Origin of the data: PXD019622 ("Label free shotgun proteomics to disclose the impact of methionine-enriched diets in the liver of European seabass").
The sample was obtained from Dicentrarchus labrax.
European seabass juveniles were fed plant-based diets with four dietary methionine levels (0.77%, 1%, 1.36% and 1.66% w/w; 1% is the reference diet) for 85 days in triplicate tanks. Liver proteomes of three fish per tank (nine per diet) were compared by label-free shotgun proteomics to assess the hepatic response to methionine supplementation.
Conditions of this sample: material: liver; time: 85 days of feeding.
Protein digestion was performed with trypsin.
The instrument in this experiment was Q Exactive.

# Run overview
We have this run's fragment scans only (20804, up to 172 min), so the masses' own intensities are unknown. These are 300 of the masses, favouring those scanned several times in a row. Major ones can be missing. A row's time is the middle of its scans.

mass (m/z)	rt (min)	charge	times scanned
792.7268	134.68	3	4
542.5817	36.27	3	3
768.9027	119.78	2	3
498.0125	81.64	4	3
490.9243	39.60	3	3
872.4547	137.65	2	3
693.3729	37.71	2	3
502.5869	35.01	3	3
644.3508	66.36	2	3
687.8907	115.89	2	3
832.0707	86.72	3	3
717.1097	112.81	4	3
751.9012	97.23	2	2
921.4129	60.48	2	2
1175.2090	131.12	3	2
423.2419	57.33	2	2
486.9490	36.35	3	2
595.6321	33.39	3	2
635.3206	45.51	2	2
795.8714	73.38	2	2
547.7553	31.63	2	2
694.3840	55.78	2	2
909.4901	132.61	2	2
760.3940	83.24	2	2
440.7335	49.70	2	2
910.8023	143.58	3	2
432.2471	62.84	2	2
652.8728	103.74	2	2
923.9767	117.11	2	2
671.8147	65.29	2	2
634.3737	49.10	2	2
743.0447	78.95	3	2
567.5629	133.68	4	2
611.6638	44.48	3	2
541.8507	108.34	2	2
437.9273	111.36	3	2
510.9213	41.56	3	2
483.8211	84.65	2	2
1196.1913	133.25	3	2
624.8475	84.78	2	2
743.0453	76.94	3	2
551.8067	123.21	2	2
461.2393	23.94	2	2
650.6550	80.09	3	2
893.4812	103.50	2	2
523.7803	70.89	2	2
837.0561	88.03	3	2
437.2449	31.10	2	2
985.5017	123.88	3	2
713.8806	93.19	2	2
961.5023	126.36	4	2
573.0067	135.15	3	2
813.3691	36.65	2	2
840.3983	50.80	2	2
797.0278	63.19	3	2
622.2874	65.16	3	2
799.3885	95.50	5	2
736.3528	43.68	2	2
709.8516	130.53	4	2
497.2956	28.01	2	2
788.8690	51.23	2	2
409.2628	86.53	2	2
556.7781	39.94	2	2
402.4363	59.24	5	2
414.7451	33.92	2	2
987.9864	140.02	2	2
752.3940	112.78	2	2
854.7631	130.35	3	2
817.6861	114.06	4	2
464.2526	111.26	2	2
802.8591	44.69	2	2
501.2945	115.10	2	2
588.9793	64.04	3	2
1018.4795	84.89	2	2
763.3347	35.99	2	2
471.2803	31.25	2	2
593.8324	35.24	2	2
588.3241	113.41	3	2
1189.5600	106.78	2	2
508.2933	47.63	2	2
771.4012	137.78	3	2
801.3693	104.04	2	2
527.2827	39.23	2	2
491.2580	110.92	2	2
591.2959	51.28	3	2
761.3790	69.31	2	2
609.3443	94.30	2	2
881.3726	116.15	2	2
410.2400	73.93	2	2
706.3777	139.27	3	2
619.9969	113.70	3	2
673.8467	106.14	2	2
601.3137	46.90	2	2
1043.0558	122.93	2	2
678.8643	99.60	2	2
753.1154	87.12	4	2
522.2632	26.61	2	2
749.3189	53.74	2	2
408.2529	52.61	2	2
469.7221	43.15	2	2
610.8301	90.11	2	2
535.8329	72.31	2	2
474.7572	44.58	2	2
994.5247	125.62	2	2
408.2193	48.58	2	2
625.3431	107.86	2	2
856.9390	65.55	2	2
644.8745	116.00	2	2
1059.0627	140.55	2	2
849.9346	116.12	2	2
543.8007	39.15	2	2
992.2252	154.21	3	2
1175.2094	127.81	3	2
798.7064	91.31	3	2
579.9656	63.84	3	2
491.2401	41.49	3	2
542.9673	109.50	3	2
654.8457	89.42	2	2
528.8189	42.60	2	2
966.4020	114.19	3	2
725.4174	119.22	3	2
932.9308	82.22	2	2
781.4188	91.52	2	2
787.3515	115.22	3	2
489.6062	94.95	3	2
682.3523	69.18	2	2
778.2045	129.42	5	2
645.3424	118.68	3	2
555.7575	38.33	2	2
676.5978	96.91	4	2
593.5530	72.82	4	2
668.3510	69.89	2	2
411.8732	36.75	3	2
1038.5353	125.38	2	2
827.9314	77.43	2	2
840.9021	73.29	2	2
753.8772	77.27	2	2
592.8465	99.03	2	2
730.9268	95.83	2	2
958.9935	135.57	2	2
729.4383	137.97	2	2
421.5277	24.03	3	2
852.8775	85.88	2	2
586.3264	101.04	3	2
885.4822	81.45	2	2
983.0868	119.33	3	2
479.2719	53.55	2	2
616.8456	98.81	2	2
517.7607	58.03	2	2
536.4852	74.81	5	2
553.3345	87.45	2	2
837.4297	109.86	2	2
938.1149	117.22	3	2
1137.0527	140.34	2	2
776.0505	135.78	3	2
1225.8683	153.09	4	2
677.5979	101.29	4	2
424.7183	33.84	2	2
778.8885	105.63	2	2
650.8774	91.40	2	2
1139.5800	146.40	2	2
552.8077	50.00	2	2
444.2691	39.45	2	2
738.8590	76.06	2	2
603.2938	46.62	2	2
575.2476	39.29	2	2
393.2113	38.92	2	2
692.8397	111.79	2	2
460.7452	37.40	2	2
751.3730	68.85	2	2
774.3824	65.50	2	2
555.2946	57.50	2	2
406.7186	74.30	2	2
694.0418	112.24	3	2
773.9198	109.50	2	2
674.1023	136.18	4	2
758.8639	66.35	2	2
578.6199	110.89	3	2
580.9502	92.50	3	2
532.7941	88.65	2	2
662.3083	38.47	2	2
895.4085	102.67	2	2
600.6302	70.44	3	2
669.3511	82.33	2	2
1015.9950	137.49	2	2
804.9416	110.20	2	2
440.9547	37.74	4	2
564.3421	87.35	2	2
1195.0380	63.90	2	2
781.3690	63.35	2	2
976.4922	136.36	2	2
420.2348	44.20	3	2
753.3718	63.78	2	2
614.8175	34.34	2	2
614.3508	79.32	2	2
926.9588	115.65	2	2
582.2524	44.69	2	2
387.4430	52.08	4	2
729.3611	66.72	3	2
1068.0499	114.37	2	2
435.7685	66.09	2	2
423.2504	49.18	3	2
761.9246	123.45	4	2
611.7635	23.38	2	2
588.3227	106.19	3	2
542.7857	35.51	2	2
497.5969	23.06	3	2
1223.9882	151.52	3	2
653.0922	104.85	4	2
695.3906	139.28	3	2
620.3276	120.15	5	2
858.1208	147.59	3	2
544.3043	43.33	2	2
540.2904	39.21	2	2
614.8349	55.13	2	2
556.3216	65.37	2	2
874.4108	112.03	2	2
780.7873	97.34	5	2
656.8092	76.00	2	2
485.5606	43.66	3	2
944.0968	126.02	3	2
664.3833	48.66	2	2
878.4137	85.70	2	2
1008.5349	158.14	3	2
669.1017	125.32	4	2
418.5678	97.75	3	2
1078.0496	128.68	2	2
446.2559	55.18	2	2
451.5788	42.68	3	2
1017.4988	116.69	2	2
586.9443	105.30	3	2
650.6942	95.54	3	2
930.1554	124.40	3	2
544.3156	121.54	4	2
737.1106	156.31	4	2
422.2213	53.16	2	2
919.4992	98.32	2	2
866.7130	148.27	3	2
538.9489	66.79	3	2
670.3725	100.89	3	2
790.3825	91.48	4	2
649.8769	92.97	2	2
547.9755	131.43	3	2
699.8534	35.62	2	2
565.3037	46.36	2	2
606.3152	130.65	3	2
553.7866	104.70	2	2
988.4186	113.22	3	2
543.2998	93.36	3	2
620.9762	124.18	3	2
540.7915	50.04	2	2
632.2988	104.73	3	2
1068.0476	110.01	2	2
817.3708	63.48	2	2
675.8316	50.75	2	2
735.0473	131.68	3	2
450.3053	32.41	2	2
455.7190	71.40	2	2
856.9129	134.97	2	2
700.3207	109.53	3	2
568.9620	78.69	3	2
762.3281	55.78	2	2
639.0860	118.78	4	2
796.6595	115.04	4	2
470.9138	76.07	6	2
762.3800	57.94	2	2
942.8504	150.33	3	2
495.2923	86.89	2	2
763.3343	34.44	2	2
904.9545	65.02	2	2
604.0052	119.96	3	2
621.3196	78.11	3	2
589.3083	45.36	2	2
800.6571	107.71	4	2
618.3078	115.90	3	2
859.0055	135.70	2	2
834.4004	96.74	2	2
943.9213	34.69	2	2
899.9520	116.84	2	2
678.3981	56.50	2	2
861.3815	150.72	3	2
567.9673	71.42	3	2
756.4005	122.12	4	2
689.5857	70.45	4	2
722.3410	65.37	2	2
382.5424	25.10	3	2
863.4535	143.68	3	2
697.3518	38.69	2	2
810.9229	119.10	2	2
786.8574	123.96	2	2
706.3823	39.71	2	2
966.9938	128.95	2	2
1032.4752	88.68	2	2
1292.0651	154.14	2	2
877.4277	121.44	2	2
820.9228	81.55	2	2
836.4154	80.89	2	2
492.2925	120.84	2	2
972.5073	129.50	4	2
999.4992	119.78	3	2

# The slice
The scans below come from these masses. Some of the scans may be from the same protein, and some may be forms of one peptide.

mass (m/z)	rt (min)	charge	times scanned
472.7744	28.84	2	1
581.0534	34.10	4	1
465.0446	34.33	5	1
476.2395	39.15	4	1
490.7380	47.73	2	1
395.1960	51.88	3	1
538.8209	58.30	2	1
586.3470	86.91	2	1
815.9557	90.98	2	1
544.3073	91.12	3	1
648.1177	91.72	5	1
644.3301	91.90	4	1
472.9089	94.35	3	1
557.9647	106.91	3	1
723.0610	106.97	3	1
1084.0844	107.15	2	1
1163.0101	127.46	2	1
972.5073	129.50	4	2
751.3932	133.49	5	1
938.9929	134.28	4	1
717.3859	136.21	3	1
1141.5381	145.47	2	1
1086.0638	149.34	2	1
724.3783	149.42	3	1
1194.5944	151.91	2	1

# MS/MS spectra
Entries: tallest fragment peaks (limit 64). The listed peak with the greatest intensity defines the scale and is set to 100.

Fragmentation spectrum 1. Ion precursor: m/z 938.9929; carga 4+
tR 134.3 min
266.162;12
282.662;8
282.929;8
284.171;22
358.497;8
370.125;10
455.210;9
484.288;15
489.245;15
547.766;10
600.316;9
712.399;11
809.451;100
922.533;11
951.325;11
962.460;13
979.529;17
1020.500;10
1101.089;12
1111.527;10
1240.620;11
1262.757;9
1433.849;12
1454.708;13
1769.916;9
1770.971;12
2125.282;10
Putative peptide: TATEEEILHSITEVNENSSVHGLIVQLPLDSIHK
Posterior probability: 0.60
Alternatives: other [0.40]
Ions assigned: 284.17 y2 | 484.29 y4 | 712.40 y6 | 809.45 y7 | 922.53 y8 | 1262.76 y11 | 1111.53 b10 | 1454.71 b13 | 266.16 y2-H2O

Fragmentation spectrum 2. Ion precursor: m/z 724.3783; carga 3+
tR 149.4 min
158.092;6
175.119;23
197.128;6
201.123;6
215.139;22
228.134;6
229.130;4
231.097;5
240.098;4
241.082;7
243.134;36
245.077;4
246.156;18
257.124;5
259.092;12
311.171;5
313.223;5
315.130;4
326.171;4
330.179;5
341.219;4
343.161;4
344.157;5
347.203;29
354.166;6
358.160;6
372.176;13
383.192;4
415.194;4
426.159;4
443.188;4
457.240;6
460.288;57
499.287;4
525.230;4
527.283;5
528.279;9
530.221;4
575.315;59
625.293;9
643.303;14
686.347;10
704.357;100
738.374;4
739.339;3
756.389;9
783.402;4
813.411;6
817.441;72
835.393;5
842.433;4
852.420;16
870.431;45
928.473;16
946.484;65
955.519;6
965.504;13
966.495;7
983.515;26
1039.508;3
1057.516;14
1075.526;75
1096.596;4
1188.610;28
Putative peptide: LSQQADLGGILEEIEDLTAR
Posterior probability: 0.99
Alternatives: none close
Ions assigned: 175.12 y1 | 246.16 y2 | 347.20 y3 | 460.29 y4 | 575.32 y5 | 704.36 y6 | 817.44 y7 | 946.48 y8 | 1075.53 y9 | 1188.61 y10 | 201.12 b2 | 457.24 b4 | 528.28 b5 | 643.30 b6 | 756.39 b7 | 813.41 b8 | 870.43 b9 | 983.52 b10 | 1096.60 b11 | 158.09 y1-NH3 | 229.13 y2-NH3 | 330.18 y3-NH3 | 686.35 y6-H2O | 928.47 y8-H2O | 1057.52 y9-H2O | 311.17 b3-H2O | 625.29 b6-H2O | 738.37 b7-H2O | 852.42 b9-H2O | 965.50 b10-H2O | 966.50 b10-NH3 | 842.43 a9 | 955.52 a10 | 197.13 int LT-H2O | 215.14 int LT | 228.13 int LGG | 231.10 int EE-CO | 241.08 int EE-H2O | 243.13 int LE | 245.08 int ED | 257.12 int QQ | 259.09 int EE | 315.13 int QAD | 341.22 int LGGI | 343.16 int DLGG | 344.16 int SQQ | 354.17 int LEE-H2O | 358.16 int IED | 372.18 int LEE | 415.19 int SQQA | 443.19 int QQAD

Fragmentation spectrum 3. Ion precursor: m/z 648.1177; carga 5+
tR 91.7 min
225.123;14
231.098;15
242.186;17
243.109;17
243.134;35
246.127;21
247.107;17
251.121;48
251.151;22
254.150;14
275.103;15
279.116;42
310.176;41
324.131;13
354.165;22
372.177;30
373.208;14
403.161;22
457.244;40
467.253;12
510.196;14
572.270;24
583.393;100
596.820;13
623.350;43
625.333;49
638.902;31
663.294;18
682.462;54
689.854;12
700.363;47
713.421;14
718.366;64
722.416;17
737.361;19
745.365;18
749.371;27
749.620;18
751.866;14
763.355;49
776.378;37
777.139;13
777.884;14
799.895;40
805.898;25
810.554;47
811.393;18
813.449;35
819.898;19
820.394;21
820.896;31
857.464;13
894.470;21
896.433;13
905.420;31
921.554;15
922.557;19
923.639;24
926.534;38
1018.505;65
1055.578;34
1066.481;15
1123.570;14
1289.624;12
Putative peptide: GGQC(+57.02)LHTC(+57.02)SLRPTGIYGEGHELIKDFYK
Posterior probability: 0.99
Alternatives: none close
Ions assigned: 310.18 y2 | 457.24 y3 | 572.27 y4 | 700.36 y5 | 813.45 y6 | 926.53 y7 | 1055.58 y8 | 596.82 y9²⁺ | 625.33 y10²⁺ | 689.85 y11²⁺ | 718.37 y12²⁺ | 799.90 y13²⁺ | 243.11 b3 | 763.36 b14²⁺ | 819.90 b15²⁺ | 324.13 int EGH | 820.39 b15²⁺+i | 820.90 b15²⁺+2i
Likely also present: FMLELDGTENK/2 at m/z 648.81, with 279.12 b2 | 663.29 y6 | 776.38 y7 | 905.42 y8 | 1018.51 y9

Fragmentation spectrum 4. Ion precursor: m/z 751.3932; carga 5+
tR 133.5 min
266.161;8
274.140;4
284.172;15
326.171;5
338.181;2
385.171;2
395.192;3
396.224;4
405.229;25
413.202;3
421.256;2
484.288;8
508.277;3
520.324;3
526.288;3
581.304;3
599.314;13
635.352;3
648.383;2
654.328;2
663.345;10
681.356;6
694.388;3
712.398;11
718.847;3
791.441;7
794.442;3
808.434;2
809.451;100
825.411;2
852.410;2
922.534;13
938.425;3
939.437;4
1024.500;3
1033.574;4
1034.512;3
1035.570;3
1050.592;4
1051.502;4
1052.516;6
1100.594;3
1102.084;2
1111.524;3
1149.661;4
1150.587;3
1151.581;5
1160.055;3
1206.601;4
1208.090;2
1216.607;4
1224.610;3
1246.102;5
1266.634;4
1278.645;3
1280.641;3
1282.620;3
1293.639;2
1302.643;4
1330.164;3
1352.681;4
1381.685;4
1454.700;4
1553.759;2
Putative peptide: TATEEEILHSITEVNENSSVHGLIVQLPLDSIHK
Posterior probability: 0.90
Alternatives: none close
Ions assigned: 284.17 y2 | 484.29 y4 | 599.31 y5 | 712.40 y6 | 809.45 y7 | 405.23 y7²⁺ | 922.53 y8 | 1050.59 y9 | 1149.66 y10 | 1100.59 y20²⁺ | 274.14 b3 | 1024.50 b9 | 1111.52 b10 | 1224.61 b11 | 1454.70 b13 | 1553.76 b14 | 1246.10 b23²⁺ | 1302.64 b24²⁺ | 266.16 y2-H2O | 581.30 y5-H2O | 694.39 y6-H2O | 791.44 y7-H2O | 396.22 y7-H2O²⁺ | 1033.57 y9-NH3 | 385.17 b4-H2O | 1206.60 b11-H2O | 654.33 b12-H2O²⁺ | 718.85 b13-H2O²⁺ | 825.41 b15-H2O²⁺ | 1293.64 b24-H2O²⁺ | 326.17 int PLD | 338.18 int LHS | 413.20 int PLDS | 421.26 int HGLI | 526.29 int PLDSI | 663.35 int PLDSIH

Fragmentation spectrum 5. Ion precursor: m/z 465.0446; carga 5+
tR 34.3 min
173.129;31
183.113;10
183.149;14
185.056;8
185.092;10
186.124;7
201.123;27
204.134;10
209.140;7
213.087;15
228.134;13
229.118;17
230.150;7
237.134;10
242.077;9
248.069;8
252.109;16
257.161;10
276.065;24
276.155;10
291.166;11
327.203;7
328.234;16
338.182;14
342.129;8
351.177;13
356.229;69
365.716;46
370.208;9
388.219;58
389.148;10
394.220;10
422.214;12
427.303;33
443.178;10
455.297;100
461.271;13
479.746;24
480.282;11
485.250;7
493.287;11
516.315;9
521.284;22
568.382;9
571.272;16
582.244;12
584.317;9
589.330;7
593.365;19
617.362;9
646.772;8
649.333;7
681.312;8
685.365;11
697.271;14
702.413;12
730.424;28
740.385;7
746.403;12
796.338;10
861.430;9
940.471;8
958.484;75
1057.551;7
Putative peptide: KGAVVIDC(+57.02)GINHVPDETKPSGK
Posterior probability: 0.99
Alternatives: none close
Ions assigned: 204.13 y2 | 291.17 y3 | 388.22 y4 | 516.32 y5 | 617.36 y6 | 746.40 y7 | 861.43 y8 | 958.48 y9 | 479.75 y9²⁺ | 1057.55 y10 | 186.12 b2 | 257.16 b3 | 356.23 b4 | 455.30 b5 | 568.38 b6 | 370.21 y4-H2O | 940.47 y9-H2O | 328.23 a4 | 427.30 a5 | 185.09 int PS | 201.12 int ID-CO | 209.14 int HV-CO | 213.09 int PD | 228.13 int IN | 229.12 int ID | 230.15 int TK | 237.13 int HV | 248.07 int DC(+57.02)-CO | 252.11 int NH | 276.07 int DC(+57.02) | 327.20 int TKP | 342.13 int PDE | 351.18 int NHV | 389.15 int IDC(+57.02) | 422.21 int GINH | 443.18 int PDET | 571.27 int PDETK

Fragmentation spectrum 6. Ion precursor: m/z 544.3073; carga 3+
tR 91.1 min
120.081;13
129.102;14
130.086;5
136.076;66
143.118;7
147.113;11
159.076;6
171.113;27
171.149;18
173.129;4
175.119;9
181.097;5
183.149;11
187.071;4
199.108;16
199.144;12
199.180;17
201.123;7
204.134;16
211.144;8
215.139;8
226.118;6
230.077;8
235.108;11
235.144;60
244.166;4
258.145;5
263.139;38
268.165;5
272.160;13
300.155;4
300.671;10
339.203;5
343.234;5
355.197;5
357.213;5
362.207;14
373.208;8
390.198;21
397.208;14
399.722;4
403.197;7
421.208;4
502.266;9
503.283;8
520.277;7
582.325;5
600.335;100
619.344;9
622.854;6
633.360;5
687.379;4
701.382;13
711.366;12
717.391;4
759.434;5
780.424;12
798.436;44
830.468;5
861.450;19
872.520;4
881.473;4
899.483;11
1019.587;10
Putative peptide: YVVVTGITPTPLGEGK
Posterior probability: 0.99
Alternatives: none close
Ions assigned: 147.11 y1 | 204.13 y2 | 390.20 y4 | 503.28 y5 | 600.34 y6 | 300.67 y6²⁺ | 701.38 y7 | 798.44 y8 | 399.72 y8²⁺ | 899.48 y9 | 263.14 b2 | 362.21 b3 | 619.34 b6 | 129.10 y1-H2O | 130.09 y1-NH3 | 582.33 y6-H2O | 780.42 y8-H2O | 881.47 y9-H2O | 235.14 a2 | 143.12 int GI-CO | 159.08 int TG | 171.11 int GI | 171.15 int VV-CO | 173.13 int VT-CO | 181.10 int TP-H2O | 183.15 int PL-CO | 187.07 int GE | 199.11 int TP | 199.14 int VV | 201.12 int VT | 211.14 int PL | 215.14 int IT | 258.15 int VTG | 268.17 int PLG | 272.16 int TGI | 300.16 int TPT | 357.21 int VVTG | 373.21 int TGIT | 397.21 int TPTP | 136.08 Imm-Y

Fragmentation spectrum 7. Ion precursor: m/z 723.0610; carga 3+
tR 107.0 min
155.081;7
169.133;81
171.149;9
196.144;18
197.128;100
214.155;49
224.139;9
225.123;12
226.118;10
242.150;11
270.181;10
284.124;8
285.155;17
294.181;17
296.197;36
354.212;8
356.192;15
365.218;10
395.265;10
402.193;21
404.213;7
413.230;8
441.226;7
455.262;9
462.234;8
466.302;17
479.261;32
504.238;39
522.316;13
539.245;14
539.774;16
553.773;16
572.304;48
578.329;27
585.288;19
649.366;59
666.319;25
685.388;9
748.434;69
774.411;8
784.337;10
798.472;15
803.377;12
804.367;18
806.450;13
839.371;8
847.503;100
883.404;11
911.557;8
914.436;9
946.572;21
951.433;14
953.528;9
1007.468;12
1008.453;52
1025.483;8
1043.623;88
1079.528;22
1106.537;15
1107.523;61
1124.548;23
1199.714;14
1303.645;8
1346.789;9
Putative peptide: QIENAQHFGVPVVVAVNAFK
Posterior probability: 0.99
Alternatives: none close
Ions assigned: 294.18 y2 | 365.22 y3 | 479.26 y4 | 578.33 y5 | 649.37 y6 | 748.43 y7 | 847.50 y8 | 946.57 y9 | 1043.62 y10 | 522.32 y10²⁺ | 1199.71 y12 | 1346.79 y13 | 806.45 y15²⁺ | 242.15 b2 | 1025.48 b9 | 1124.55 b10 | 462.23 y4-NH3 | 224.14 b2-H2O | 225.12 b2-NH3 | 539.25 b5-NH3 | 666.32 b6-H2O | 803.38 b7-H2O | 804.37 b7-NH3 | 402.19 b7-H2O²⁺ | 951.43 b8-NH3 | 1007.47 b9-H2O | 1008.45 b9-NH3 | 504.24 b9-H2O²⁺ | 1106.54 b10-H2O | 1107.52 b10-NH3 | 553.77 b10-H2O²⁺ | 1303.65 b12-NH3 | 214.16 a2 | 169.13 int VP-CO | 197.13 int VP | 270.18 int VVA | 285.16 int AVN | 296.20 int VPV | 356.19 int AVNA | 395.27 int VPVV | 441.23 int HFGV | 466.30 int PVVVA
Likely also present: LQHGTIVGFPGAKPYEGNILEADC(+57.02)HILIPAAGEK/5 at m/z 723.98, with 404.21 y4 | 572.30 y6 | 685.39 y7 | 798.47 y8 | 911.56 y9

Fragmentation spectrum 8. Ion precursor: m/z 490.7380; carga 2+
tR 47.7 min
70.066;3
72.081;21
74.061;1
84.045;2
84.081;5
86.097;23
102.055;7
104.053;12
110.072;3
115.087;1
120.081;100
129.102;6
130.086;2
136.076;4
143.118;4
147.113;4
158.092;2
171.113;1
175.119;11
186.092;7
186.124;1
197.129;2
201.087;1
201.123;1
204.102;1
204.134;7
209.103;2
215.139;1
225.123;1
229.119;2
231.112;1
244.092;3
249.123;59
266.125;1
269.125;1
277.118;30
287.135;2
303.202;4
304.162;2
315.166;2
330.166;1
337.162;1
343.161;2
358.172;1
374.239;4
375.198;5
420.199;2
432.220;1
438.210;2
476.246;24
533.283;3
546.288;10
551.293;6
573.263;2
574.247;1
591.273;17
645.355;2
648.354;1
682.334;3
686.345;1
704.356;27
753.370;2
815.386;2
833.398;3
Putative peptide: FELDTAER
Posterior probability: 0.99
Alternatives: none close
Ions assigned: 175.12 y1 | 304.16 y2 | 375.20 y3 | 476.25 y4 | 591.27 y5 | 704.36 y6 | 833.40 y7 | 277.12 b2 | 158.09 y1-NH3 | 287.14 y2-NH3 | 358.17 y3-NH3 | 573.26 y5-H2O | 574.25 y5-NH3 | 686.35 y6-H2O | 815.39 y7-H2O | 249.12 a2 | 201.09 int AE | 201.12 int LD-CO | 229.12 int LD | 330.17 int LDT | 74.06 Imm-T | 84.05 Imm-E-H2O | 86.10 Imm-L/I | 102.06 Imm-E | 120.08 Imm-F
Likely also present: AHGATIMAAVGDAVGK/3 at m/z 490.26, with 147.11 y1 | 204.13 y2 | 209.10 b2 | 266.13 b3 | 303.20 y3 | 337.16 b4 | 374.24 y4 | 438.21 b5 | 546.29 y6 | 551.29 b6 | 645.36 y7 | 682.33 b7 | 753.37 b8

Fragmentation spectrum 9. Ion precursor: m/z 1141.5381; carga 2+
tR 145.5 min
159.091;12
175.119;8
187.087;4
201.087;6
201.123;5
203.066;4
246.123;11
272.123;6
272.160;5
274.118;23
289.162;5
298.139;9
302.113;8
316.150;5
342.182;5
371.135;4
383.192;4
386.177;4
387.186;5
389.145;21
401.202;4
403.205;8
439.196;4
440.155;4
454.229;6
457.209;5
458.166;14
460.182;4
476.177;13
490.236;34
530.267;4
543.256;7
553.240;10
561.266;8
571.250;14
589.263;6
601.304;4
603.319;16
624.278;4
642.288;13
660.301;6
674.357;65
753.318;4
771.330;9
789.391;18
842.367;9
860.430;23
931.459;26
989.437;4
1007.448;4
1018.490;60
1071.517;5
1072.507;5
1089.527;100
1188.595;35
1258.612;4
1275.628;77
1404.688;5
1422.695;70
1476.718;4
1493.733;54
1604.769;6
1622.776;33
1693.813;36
Putative peptide: SWDSLAEAFSVASAADALSNNR
Posterior probability: 0.99
Alternatives: none close
Ions assigned: 175.12 y1 | 289.16 y2 | 403.21 y3 | 490.24 y4 | 603.32 y5 | 674.36 y6 | 789.39 y7 | 931.46 y9 | 1018.49 y10 | 1089.53 y11 | 1188.60 y12 | 1275.63 y13 | 1422.70 y14 | 1493.73 y15 | 1622.78 y16 | 1693.81 y17 | 274.12 b2 | 389.15 b3 | 476.18 b4 | 589.26 b5 | 660.30 b6 | 1007.45 b9 | 386.18 y3-NH3 | 1071.52 y11-H2O | 1072.51 y11-NH3 | 1258.61 y13-NH3 | 1404.69 y14-H2O | 1476.72 y15-NH3 | 1604.77 y16-H2O | 371.14 b3-H2O | 458.17 b4-H2O | 571.25 b5-H2O | 642.29 b6-H2O | 771.33 b7-H2O | 842.37 b8-H2O | 989.44 b9-H2O | 246.12 a2 | 561.27 a5 | 201.09 int AE | 201.12 int SL | 203.07 int DS | 272.12 int AEA | 272.16 int SLA | 298.14 int DSL-H2O | 302.11 int WD | 316.15 int DSL | 387.19 int DSLA | 401.20 int SLAE | 159.09 Imm-W

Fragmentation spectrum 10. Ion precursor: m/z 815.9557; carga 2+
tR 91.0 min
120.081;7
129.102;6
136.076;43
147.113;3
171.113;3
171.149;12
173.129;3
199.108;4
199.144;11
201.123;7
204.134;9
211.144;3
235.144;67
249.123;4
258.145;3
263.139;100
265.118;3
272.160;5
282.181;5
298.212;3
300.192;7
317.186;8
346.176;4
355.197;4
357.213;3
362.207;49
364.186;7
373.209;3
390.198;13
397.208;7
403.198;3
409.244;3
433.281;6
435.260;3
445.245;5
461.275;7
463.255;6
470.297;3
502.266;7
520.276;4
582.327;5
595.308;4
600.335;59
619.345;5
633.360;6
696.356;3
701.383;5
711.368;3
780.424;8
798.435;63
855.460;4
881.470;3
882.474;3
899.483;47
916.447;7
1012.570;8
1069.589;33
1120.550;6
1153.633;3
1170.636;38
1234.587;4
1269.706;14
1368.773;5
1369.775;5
The same neutral mass as scan 6, at another charge and at about the same time. The peaks in common include that scan's b6, y1, y2, y4, y6, y7, y8 and y9.
Putative peptide: YVVVTGITPTPLGEGK
Posterior probability: 0.99
Alternatives: none close
Ions assigned: 147.11 y1 | 204.13 y2 | 390.20 y4 | 600.34 y6 | 701.38 y7 | 798.44 y8 | 899.48 y9 | 1012.57 y10 | 1069.59 y11 | 1170.64 y12 | 1269.71 y13 | 1368.77 y14 | 263.14 b2 | 362.21 b3 | 461.28 b4 | 619.35 b6 | 129.10 y1-H2O | 582.33 y6-H2O | 780.42 y8-H2O | 881.47 y9-H2O | 235.14 a2 | 433.28 a4 | 171.11 int GI | 171.15 int VV-CO | 173.13 int VT-CO | 199.11 int TP | 199.14 int VV | 201.12 int VT | 211.14 int PL | 258.15 int VTG | 272.16 int TGI | 282.18 int VVT-H2O | 298.21 int VVV | 300.19 int VVT | 357.21 int VVTG | 373.21 int TGIT | 397.21 int TPTP | 409.24 int PTPL | 595.31 int PTPLGE | 136.08 Imm-Y | 882.47 y9-H2O+i | 1369.78 y14+i

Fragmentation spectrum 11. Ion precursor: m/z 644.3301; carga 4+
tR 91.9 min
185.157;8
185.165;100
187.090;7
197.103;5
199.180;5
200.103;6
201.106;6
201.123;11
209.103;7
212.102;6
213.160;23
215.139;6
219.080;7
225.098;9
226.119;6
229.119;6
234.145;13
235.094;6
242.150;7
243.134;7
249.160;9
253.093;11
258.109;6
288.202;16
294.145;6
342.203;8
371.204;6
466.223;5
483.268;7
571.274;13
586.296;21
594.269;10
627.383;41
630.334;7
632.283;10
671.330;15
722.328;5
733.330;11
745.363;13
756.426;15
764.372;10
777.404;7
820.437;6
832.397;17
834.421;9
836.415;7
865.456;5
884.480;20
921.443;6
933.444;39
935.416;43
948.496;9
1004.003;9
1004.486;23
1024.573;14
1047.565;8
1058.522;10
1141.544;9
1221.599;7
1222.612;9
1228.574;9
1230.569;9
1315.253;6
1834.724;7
Putative peptide: IVGAPMHDLLLWSHATVTTC(+57.02)HSK
Posterior probability: 0.98
Alternatives: none close
Ions assigned: 234.15 y2 | 371.20 y3 | 632.28 y5 | 733.33 y6 | 832.40 y7 | 933.44 y8 | 1004.49 y9 | 1141.54 y10 | 571.27 y10²⁺ | 1228.57 y11 | 764.37 y13²⁺ | 745.36 y19³⁺ | 213.16 b2 | 1047.57 b10 | 185.17 a2 | 226.12 int GAP | 342.20 int DLL | 594.27 int PMHDL

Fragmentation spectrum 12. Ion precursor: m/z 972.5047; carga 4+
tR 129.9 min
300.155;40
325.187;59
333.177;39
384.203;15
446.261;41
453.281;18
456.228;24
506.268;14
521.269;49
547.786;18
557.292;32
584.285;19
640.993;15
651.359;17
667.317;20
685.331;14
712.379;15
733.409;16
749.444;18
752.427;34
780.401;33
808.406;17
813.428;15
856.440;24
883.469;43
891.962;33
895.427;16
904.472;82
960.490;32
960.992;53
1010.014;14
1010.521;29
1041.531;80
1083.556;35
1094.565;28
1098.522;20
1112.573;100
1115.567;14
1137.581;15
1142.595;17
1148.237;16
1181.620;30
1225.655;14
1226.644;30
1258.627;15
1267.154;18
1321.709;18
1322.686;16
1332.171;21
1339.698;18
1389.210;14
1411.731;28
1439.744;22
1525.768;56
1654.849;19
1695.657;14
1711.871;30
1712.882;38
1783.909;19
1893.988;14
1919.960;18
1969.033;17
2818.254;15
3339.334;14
Putative peptide: DAIKPNLMQTLEGNPVFVHAGPFANIAHGNSSILADK
Posterior probability: 0.98
Alternatives: none close
Ions assigned: 333.18 y3 | 446.26 y4 | 733.41 y7 | 904.47 y9 | 1041.53 y10 | 521.27 y10²⁺ | 1339.70 y13 | 1654.85 y16 | 1711.87 y17 | 856.44 y17²⁺ | 891.96 y18²⁺ | 1919.96 y19 | 960.49 y19²⁺ | 1010.01 y20²⁺ | 1083.56 y21²⁺ | 1181.62 y23²⁺ | 1267.15 y25²⁺ | 300.16 b3 | 752.43 b7 | 883.47 b8 | 506.27 b9²⁺ | 1112.57 b10 | 1225.66 b11 | 1411.73 b13 | 1525.77 b14 | 1258.63 y25-NH3²⁺ | 1094.57 b10-H2O | 547.79 b10-H2O²⁺ | 325.19 int PNL | 384.20 int FVH | 453.28 int IKPN | 456.23 int PNLM | 584.29 int PNLMQ | 651.36 int PVFVHA | 685.33 int PNLMQT | 960.99 y19²⁺+i | 1010.52 y20²⁺+i | 1712.88 y17+i

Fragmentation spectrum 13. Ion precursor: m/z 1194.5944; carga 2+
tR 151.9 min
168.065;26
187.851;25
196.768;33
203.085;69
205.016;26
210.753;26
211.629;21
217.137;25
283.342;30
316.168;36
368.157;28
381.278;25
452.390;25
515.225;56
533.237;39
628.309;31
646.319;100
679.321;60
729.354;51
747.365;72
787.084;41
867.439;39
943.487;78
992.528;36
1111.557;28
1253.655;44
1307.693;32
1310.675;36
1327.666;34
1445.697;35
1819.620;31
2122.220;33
Putative peptide: EQAGFITPVPGGVGPMTVAMLMAN
Posterior probability: 0.90
Alternatives: none close
Ions assigned: 1445.70 y15 | 533.24 b5 | 646.32 b6 | 747.37 b7 | 943.49 b9 | 1253.66 b13 | 1310.68 b14 | 368.16 b4-H2O | 515.23 b5-H2O | 628.31 b6-H2O | 729.35 b7-H2O | 203.09 int AM | 316.17 int AML

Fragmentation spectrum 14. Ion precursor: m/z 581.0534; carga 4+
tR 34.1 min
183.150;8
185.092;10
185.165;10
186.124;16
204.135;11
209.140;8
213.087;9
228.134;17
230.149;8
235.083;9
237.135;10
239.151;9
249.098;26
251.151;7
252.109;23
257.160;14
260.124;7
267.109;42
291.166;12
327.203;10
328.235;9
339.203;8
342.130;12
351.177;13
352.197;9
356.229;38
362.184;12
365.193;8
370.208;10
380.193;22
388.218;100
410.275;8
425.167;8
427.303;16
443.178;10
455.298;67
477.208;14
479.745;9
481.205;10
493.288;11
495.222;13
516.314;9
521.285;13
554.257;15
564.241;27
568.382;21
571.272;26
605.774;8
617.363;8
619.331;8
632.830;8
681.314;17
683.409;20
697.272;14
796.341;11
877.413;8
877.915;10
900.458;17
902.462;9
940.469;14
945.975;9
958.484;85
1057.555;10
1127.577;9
Same neutral mass as scan 5, in a different charge state and at about the same time. Shared peaks include scan 5's y2, y3, y4, y5, y6, y9, y9²⁺ and y10.
Putative peptide: KGAVVIDC(+57.02)GINHVPDETKPSGK
Posterior probability: 0.99
Alternatives: none close
Ions assigned: 204.14 y2 | 291.17 y3 | 388.22 y4 | 516.31 y5 | 617.36 y6 | 958.48 y9 | 479.75 y9²⁺ | 1057.56 y10 | 877.41 y16²⁺ | 186.12 b2 | 257.16 b3 | 356.23 b4 | 455.30 b5 | 568.38 b6 | 683.41 b7 | 900.46 b9 | 1127.58 b11 | 632.83 b12²⁺ | 370.21 y4-H2O | 365.19 y7-NH3²⁺ | 940.47 y9-H2O | 239.15 b3-H2O | 339.20 b4-NH3 | 328.24 a4 | 427.30 a5 | 185.09 int PS | 209.14 int HV-CO | 213.09 int PD | 228.13 int IN | 230.15 int TK | 237.14 int HV | 252.11 int NH | 327.20 int TKP | 342.13 int PDE | 351.18 int NHV | 443.18 int PDET | 571.27 int PDETK | 877.92 y16²⁺+i

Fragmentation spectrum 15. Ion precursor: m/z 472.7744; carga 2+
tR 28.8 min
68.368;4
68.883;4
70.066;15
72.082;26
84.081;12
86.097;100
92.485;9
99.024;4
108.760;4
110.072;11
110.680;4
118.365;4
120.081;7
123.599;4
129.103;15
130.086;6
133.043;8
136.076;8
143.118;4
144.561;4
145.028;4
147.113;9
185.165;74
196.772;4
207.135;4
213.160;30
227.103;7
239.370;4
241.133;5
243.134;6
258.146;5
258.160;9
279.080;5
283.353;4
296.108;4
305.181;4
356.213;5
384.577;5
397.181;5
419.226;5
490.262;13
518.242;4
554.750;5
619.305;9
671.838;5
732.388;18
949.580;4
Putative peptide: IVLEANGTK
Posterior probability: 0.99
Alternatives: none close
Ions assigned: 147.11 y1 | 305.18 y3 | 419.23 y4 | 490.26 y5 | 619.31 y6 | 732.39 y7 | 213.16 b2 | 129.10 y1-H2O | 130.09 y1-NH3 | 185.17 a2 | 243.13 int LE | 72.08 Imm-V | 84.08 Imm-K-NH3 | 86.10 Imm-L/I

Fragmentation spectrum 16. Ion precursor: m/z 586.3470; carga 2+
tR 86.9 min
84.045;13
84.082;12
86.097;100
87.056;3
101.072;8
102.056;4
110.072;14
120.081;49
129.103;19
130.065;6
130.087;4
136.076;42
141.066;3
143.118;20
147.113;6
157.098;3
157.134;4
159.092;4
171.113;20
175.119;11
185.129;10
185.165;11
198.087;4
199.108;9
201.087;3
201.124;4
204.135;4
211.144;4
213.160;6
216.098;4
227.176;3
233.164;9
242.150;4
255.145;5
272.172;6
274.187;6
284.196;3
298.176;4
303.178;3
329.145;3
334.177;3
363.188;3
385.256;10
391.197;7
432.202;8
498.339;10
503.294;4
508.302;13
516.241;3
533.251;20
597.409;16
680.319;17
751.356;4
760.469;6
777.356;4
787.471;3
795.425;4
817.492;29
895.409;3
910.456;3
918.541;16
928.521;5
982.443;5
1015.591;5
Putative peptide: GVPTGYVLPIR
Posterior probability: 0.90
Alternatives: GVPTGYVLIPR [0.05]
Ions assigned for the leading candidate: 175.12 y1 | 385.26 y3 | 498.34 y4 | 597.41 y5 | 760.47 y6 | 817.49 y7 | 918.54 y8 | 1015.59 y9 | 508.30 y9²⁺ | 157.10 b2 | 129.10 a2 | 171.11 int PT-CO | 185.17 int VL-CO | 199.11 int PT | 211.14 int LP | 213.16 int VL | 298.18 int VPT | 86.10 Imm-L/I | 136.08 Imm-Y

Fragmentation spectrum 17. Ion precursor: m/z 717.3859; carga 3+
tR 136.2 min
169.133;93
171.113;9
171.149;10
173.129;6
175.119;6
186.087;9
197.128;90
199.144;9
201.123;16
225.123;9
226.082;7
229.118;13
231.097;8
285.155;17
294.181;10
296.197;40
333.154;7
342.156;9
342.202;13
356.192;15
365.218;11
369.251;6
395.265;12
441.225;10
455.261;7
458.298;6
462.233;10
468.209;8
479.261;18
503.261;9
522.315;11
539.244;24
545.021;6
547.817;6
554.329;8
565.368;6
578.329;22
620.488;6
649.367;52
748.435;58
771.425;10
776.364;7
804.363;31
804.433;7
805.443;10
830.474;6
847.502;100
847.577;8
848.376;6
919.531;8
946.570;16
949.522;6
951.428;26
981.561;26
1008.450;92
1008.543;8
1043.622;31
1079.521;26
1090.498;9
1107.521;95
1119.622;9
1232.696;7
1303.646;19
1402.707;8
Against scan 7, the neutral mass is about 17.03 Da lighter. Shared peaks include scan 7's y4, y5, y6, y7, y8, y9, y10 and y10²⁺. Moved by the same mass: scan 7's b2 to 225.12, b9 to 1008.45, b10 to 1107.52.
Putative peptide: (-17.03)-QIENAQHFGVPVVVAVNAFK
Posterior probability: 0.99
Alternatives: none close
Ions assigned: 294.18 y2 | 365.22 y3 | 479.26 y4 | 578.33 y5 | 649.37 y6 | 748.44 y7 | 847.50 y8 | 946.57 y9 | 1043.62 y10 | 522.32 y10²⁺ | 225.12 b2 | 468.21 b4 | 539.24 b5 | 804.36 b7 | 951.43 b8 | 1008.45 b9 | 1107.52 b10 | 1303.65 b12 | 1402.71 b13 | 462.23 y4-NH3 | 830.47 y8-NH3 | 1090.50 b10-NH3 | 197.13 a2 | 776.36 a7 | 1079.52 a10 | 171.11 int VA | 171.15 int VV-CO | 186.09 int NA | 199.14 int VV | 285.16 int AVN | 296.20 int VPV | 333.15 int NAF | 342.16 int HFG | 356.19 int AVNA | 369.25 int VVVA | 395.27 int VPVV | 441.23 int HFGV | 565.37 int PVVVAV

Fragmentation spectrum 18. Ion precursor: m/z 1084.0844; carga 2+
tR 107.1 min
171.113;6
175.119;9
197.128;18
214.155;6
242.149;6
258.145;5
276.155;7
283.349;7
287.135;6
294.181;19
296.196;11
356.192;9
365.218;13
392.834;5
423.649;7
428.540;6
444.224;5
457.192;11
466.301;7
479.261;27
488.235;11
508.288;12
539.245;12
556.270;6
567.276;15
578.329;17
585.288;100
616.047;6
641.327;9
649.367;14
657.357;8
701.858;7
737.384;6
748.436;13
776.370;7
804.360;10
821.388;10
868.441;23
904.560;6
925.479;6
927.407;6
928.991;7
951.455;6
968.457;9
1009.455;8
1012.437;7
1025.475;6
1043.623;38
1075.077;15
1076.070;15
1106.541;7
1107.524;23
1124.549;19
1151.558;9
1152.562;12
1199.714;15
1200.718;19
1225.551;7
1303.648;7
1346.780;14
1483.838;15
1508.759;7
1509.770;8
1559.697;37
The same neutral mass as scan 7, at another charge and at about the same time. The peaks in common include scan 7's y3, y4, y5, y6, y7, y10, y12 and y13.
Putative peptide: QIENAQHFGVPVVVAVNAFK
Posterior probability: 0.99
Alternatives: none close
Ions assigned: 294.18 y2 | 365.22 y3 | 479.26 y4 | 578.33 y5 | 649.37 y6 | 748.44 y7 | 1043.62 y10 | 1199.71 y12 | 1346.78 y13 | 1483.84 y14 | 242.15 b2 | 556.27 b5 | 821.39 b7 | 968.46 b8 | 1025.48 b9 | 1124.55 b10 | 539.25 b5-NH3 | 804.36 b7-NH3 | 1106.54 b10-H2O | 1107.52 b10-NH3 | 1303.65 b12-NH3 | 701.86 b13-NH3²⁺ | 928.99 b18-NH3²⁺ | 214.16 a2 | 1075.08 prec-H2O²⁺ | 171.11 int VA | 197.13 int VP | 296.20 int VPV | 356.19 int AVNA | 466.30 int PVVVA | 1200.72 y12+i

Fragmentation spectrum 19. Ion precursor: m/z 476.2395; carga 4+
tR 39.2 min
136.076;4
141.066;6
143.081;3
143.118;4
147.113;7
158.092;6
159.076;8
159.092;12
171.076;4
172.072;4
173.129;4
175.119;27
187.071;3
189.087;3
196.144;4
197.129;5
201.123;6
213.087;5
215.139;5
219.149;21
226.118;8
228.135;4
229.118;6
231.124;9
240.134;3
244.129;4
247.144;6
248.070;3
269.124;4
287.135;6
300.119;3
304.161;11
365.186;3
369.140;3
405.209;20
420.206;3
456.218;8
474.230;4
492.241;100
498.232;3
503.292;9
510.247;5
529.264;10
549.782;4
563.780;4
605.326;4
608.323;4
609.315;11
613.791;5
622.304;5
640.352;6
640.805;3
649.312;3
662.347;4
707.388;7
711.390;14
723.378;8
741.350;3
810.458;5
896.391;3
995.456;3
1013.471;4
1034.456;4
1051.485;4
Putative peptide: VFDKHPDSSLNGLSTER
Posterior probability: 0.99
Alternatives: none close
Ions assigned: 175.12 y1 | 304.16 y2 | 405.21 y3 | 492.24 y4 | 605.33 y5 | 662.35 y6 | 247.14 b2 | 420.21 b7²⁺ | 1013.47 b9 | 563.78 b10²⁺ | 649.31 b12²⁺ | 158.09 y1-NH3 | 287.14 y2-NH3 | 474.23 y4-H2O | 609.32 b5-H2O | 995.46 b9-H2O | 498.23 b9-H2O²⁺ | 640.81 b12-NH3²⁺ | 219.15 a2 | 171.08 int ST-H2O | 172.07 int NG | 173.13 int SL-CO | 189.09 int ST | 201.12 int SL | 213.09 int PD | 228.14 int LN | 244.13 int DK | 300.12 int PDS

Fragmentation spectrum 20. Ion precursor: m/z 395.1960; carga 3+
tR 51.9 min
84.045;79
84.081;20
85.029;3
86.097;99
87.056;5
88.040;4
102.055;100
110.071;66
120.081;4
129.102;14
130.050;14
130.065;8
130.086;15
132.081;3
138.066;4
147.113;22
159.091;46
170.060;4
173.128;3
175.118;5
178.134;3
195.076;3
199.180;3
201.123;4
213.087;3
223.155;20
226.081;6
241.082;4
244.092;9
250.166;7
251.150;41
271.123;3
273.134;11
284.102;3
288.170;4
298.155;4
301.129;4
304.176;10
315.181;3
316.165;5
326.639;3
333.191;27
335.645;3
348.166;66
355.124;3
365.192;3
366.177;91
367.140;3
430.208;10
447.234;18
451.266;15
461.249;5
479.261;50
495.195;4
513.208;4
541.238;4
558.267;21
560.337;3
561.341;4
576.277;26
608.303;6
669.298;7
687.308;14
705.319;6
Putative peptide: HLDLEENWK
Posterior probability: 0.99
Alternatives: none close
Ions assigned: 147.11 y1 | 333.19 y2 | 447.23 y3 | 576.28 y4 | 705.32 y5 | 251.15 b2 | 366.18 b3 | 479.26 b4 | 608.30 b5 | 129.10 y1-H2O | 130.09 y1-NH3 | 315.18 y2-H2O | 316.17 y2-NH3 | 430.21 y3-NH3 | 558.27 y4-H2O | 687.31 y5-H2O | 348.17 b3-H2O | 461.25 b4-H2O | 223.16 a2 | 451.27 a4 | 226.08 int EN-H2O | 244.09 int EN | 273.13 int NW-CO | 301.13 int NW | 84.05 Imm-E-H2O | 84.08 Imm-K-NH3 | 86.10 Imm-L/I | 87.06 Imm-N | 88.04 Imm-D | 102.06 Imm-E | 110.07 Imm-H | 159.09 Imm-W

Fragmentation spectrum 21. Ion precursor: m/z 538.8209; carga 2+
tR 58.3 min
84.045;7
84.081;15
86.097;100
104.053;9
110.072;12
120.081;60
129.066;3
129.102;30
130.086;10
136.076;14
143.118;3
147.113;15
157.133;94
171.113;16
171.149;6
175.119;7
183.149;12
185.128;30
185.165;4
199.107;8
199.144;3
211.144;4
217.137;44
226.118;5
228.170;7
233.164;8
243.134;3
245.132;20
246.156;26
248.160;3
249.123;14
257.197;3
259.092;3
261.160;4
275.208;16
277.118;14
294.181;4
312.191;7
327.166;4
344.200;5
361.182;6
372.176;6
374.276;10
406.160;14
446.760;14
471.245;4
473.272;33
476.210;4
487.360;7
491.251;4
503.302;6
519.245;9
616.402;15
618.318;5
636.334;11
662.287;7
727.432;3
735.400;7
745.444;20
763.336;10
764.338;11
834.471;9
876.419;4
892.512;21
Putative peptide: ALFEEIVKK
Posterior probability: 0.99
Alternatives: none close
Ions assigned: 147.11 y1 | 275.21 y2 | 374.28 y3 | 487.36 y4 | 616.40 y5 | 745.44 y6 | 892.51 y7 | 446.76 y7²⁺ | 503.30 y8²⁺ | 185.13 b2 | 129.10 y1-H2O | 130.09 y1-NH3 | 257.20 y2-H2O | 727.43 y6-H2O | 157.13 a2 | 228.17 int VK | 233.16 int LF-CO | 243.13 int EI | 249.12 int FE-CO | 259.09 int EE | 261.16 int LF | 277.12 int FE | 372.18 int EEI | 406.16 int FEE | 471.25 int EEIV | 519.25 int LFEE | 84.05 Imm-E-H2O | 84.08 Imm-K-NH3 | 86.10 Imm-L/I | 120.08 Imm-F

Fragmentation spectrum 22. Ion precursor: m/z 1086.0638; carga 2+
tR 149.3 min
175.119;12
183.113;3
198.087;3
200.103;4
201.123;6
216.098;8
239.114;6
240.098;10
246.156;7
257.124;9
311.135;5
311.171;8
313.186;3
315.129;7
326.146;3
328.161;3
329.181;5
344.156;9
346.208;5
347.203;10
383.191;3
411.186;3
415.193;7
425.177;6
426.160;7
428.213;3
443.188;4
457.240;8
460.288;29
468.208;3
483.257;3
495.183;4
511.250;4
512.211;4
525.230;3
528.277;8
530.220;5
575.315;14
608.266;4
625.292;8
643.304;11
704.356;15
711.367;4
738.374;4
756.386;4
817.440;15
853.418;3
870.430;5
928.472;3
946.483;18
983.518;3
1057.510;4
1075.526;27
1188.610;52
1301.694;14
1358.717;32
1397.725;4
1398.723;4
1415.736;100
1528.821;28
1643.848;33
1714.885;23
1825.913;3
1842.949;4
The same neutral mass as scan 2, at another charge and at about the same time. Shared peaks include that scan's y3, y4, y5, y6, y7, y8, y9 and y10.
Putative peptide: LSQQADLGGILEEIEDLTAR
Posterior probability: 0.99
Alternatives: none close
Ions assigned: 175.12 y1 | 246.16 y2 | 347.20 y3 | 460.29 y4 | 575.32 y5 | 704.36 y6 | 817.44 y7 | 946.48 y8 | 1075.53 y9 | 1188.61 y10 | 1301.69 y11 | 1358.72 y12 | 1415.74 y13 | 1528.82 y14 | 1643.85 y15 | 1714.89 y16 | 1842.95 y17 | 201.12 b2 | 329.18 b3 | 457.24 b4 | 528.28 b5 | 643.30 b6 | 756.39 b7 | 870.43 b9 | 983.52 b10 | 928.47 y8-H2O | 1057.51 y9-H2O | 1397.73 y13-H2O | 1825.91 y17-NH3 | 183.11 b2-H2O | 311.17 b3-H2O | 511.25 b5-NH3 | 625.29 b6-H2O | 738.37 b7-H2O | 198.09 int SQ-H2O | 200.10 int QA | 216.10 int SQ | 257.12 int QQ | 315.13 int QAD | 326.15 int SQQ-H2O | 328.16 int QQA | 344.16 int SQQ | 415.19 int SQQA | 428.21 int QADL | 443.19 int QQAD | 1398.72 y13-H2O+i

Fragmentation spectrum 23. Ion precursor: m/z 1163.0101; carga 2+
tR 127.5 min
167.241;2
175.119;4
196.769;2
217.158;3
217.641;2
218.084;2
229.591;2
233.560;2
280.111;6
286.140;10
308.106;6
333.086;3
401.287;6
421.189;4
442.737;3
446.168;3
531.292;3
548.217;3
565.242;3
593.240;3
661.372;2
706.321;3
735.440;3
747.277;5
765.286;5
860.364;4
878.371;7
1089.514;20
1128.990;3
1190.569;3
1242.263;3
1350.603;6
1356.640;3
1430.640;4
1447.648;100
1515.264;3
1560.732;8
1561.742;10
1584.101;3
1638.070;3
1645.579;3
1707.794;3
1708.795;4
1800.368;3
Putative peptide: GDLGDC(+57.02)FLPC(+57.02)TPNGC(+57.02)MELIR
Posterior probability: 0.99
Alternatives: none close
Ions assigned: 175.12 y1 | 401.29 y3 | 661.37 y5 | 1089.51 y9 | 1190.57 y10 | 1350.60 y11 | 1447.65 y12 | 1560.73 y13 | 1707.79 y14 | 286.14 b3 | 765.29 b7 | 878.37 b8 | 747.28 b7-H2O | 860.36 b8-H2O | 280.11 int C(+57.02)F-CO | 308.11 int C(+57.02)F | 333.09 int GDC(+57.02) | 421.19 int C(+57.02)FL | 446.17 int LGDC(+57.02) | 1561.74 y13+i | 1708.80 y14+i

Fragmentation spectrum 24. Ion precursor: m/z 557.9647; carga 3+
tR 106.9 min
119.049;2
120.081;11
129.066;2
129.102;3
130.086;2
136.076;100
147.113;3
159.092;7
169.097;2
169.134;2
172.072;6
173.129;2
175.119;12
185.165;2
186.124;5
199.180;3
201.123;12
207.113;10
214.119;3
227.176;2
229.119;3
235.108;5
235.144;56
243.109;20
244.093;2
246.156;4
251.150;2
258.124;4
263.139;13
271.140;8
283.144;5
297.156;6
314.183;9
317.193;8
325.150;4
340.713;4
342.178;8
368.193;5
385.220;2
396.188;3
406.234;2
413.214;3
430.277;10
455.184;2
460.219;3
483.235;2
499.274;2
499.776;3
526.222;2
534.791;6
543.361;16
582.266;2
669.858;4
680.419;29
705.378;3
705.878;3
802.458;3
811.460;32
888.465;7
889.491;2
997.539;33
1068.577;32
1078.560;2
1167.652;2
Putative peptide: VYAGNVAWMHLLAAR
Posterior probability: 0.99
Alternatives: none close
Ions assigned: 175.12 y1 | 246.16 y2 | 317.19 y3 | 430.28 y4 | 543.36 y5 | 680.42 y6 | 340.71 y6²⁺ | 811.46 y7 | 406.23 y7²⁺ | 997.54 y8 | 499.27 y8²⁺ | 1068.58 y9 | 534.79 y9²⁺ | 1167.65 y10 | 669.86 y12²⁺ | 705.38 y13²⁺ | 263.14 b2 | 235.14 a2 | 129.07 int AG | 172.07 int GN | 186.12 int NV-CO | 199.18 int LL-CO | 207.11 int YA-CO | 214.12 int NV | 227.18 int LL | 235.11 int YA | 243.11 int AGN | 251.15 int HL | 258.12 int AW | 271.14 int GNV | 342.18 int AGNV | 455.18 int WMH | 526.22 int AWMH | 136.08 Imm-Y | 159.09 Imm-W | 705.88 y13²⁺+i

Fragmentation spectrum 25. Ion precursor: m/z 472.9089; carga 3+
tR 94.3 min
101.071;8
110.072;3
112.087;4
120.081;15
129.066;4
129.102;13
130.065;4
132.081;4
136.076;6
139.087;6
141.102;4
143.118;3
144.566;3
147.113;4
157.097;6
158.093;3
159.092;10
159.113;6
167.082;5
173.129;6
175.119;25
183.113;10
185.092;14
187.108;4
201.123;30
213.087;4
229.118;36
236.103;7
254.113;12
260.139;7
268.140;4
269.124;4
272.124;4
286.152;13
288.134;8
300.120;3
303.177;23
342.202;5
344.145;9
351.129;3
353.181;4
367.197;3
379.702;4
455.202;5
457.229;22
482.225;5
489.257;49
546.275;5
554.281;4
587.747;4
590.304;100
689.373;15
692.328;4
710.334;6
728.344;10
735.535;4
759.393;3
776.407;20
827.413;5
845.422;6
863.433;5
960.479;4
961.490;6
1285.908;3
Putative peptide: LDIDPSSVTWQR
Posterior probability: 0.99
Alternatives: none close
Ions assigned: 175.12 y1 | 303.18 y2 | 489.26 y3 | 590.30 y4 | 689.37 y5 | 776.41 y6 | 863.43 y7 | 229.12 b2 | 342.20 b3 | 457.23 b4 | 554.28 b5 | 728.34 b7 | 827.41 b8 | 158.09 y1-NH3 | 286.15 y2-NH3 | 379.70 y6-H2O²⁺ | 845.42 y7-H2O | 710.33 b7-H2O | 201.12 a2 | 157.10 int PS-CO | 159.11 int SV-CO | 167.08 int PS-H2O | 185.09 int PS | 187.11 int SV | 213.09 int DP | 254.11 int PSS-H2O | 260.14 int TW-CO | 272.12 int PSS | 288.13 int TW | 300.12 int DPS | 344.15 int DID | 101.07 Imm-Q | 112.09 Imm-R-NH3 | 159.09 Imm-W

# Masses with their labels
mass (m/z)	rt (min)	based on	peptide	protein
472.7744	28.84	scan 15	IVLEANGTK	hsd3b7
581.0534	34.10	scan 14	KGAVVIDC(+57.02)GINHVPDETKPSGK	C-1-tetrahydrofolate synthase, cytoplasmic (A0A8C4EMD1)
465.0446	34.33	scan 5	KGAVVIDC(+57.02)GINHVPDETKPSGK	C-1-tetrahydrofolate synthase, cytoplasmic (A0A8C4EMD1)
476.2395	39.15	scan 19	VFDKHPDSSLNGLSTER	hsd3b7
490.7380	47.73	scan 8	FELDTAER	rpn2
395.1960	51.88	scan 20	HLDLEENWK	Adenosine kinase (A0A8C4DC40)
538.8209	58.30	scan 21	ALFEEIVKK	Adenosine kinase (A0A8C4DC40)
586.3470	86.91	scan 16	GVPTGYVLPIR	C-1-tetrahydrofolate synthase, cytoplasmic (A0A8C4EMD1)
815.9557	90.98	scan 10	YVVVTGITPTPLGEGK	C-1-tetrahydrofolate synthase, cytoplasmic (A0A8C4EMD1)
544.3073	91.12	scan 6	YVVVTGITPTPLGEGK	C-1-tetrahydrofolate synthase, cytoplasmic (A0A8C4EMD1)
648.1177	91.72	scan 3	GGQC(+57.02)LHTC(+57.02)SLRPTGIYGEGHELIKDFYK	hsd3b7
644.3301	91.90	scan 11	IVGAPMHDLLLWSHATVTTC(+57.02)HSK	C-1-tetrahydrofolate synthase, cytoplasmic (A0A8C4EMD1)
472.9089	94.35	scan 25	LDIDPSSVTWQR	C-1-tetrahydrofolate synthase, cytoplasmic (A0A8C4EMD1)
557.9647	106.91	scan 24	VYAGNVAWMHLLAAR	hsd3b7
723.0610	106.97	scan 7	QIENAQHFGVPVVVAVNAFK	C-1-tetrahydrofolate synthase, cytoplasmic (A0A8C4EMD1)
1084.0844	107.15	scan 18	QIENAQHFGVPVVVAVNAFK	C-1-tetrahydrofolate synthase, cytoplasmic (A0A8C4EMD1)
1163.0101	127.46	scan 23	GDLGDC(+57.02)FLPC(+57.02)TPNGC(+57.02)MELIR	C-1-tetrahydrofolate synthase, cytoplasmic (A0A8C4EMD1)
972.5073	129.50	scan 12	DAIKPNLMQTLEGNPVFVHAGPFANIAHGNSSILADK	C-1-tetrahydrofolate synthase, cytoplasmic (A0A8C4EMD1)
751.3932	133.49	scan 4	TATEEEILHSITEVNENSSVHGLIVQLPLDSIHK	C-1-tetrahydrofolate synthase, cytoplasmic (A0A8C4EMD1)
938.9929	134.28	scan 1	TATEEEILHSITEVNENSSVHGLIVQLPLDSIHK (uncertain)	C-1-tetrahydrofolate synthase, cytoplasmic (A0A8C4EMD1), if the peptide is right
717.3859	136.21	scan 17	(-17.03)-QIENAQHFGVPVVVAVNAFK	C-1-tetrahydrofolate synthase, cytoplasmic (A0A8C4EMD1)
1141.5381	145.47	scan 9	SWDSLAEAFSVASAADALSNNR	rpn2
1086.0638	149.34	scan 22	LSQQADLGGILEEIEDLTAR	rpn2
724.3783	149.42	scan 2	LSQQADLGGILEEIEDLTAR	rpn2
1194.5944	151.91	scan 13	EQAGFITPVPGGVGPMTVAMLMAN	C-1-tetrahydrofolate synthase, cytoplasmic (A0A8C4EMD1)

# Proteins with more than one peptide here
- Scans 2, 8, 9 and 22: 3 peptides of Dolichyl-diphosphooligosaccharide--protein glycosyltransferase subunit 2 (rpn2, A0A8C4FDG4). These scans cover residues 185-204, 259-280 and 468-475 of its 677 residues.
- Scans 3, 15, 19 and 24: 4 peptides of Hydroxy-delta-5-steroid dehydrogenase, 3 beta- and steroid delta-isomerase (hsd3b7, A0A8C4ES60). These scans cover residues 39-55, 167-175, 178-205 and 227-241 of its 366 residues.
- Scans 4, 5, 6, 7, 10, 11, 12, 13, 14, 16, 17, 18, 23 and 25: 10 peptides of C-1-tetrahydrofolate synthase, cytoplasmic (A0A8C4EMD1). These scans cover residues 101-134, 164-183, 202-224, 255-276, 289-312, 397-412, 547-558, 643-679, 767-786 and 905-915 of its 961 residues. Scan 1 may belong here too.
- Scans 20 and 21: 2 peptides of Adenosine kinase (A0A8C4DC40). These scans cover residues 84-92 and 186-194 of its 382 residues.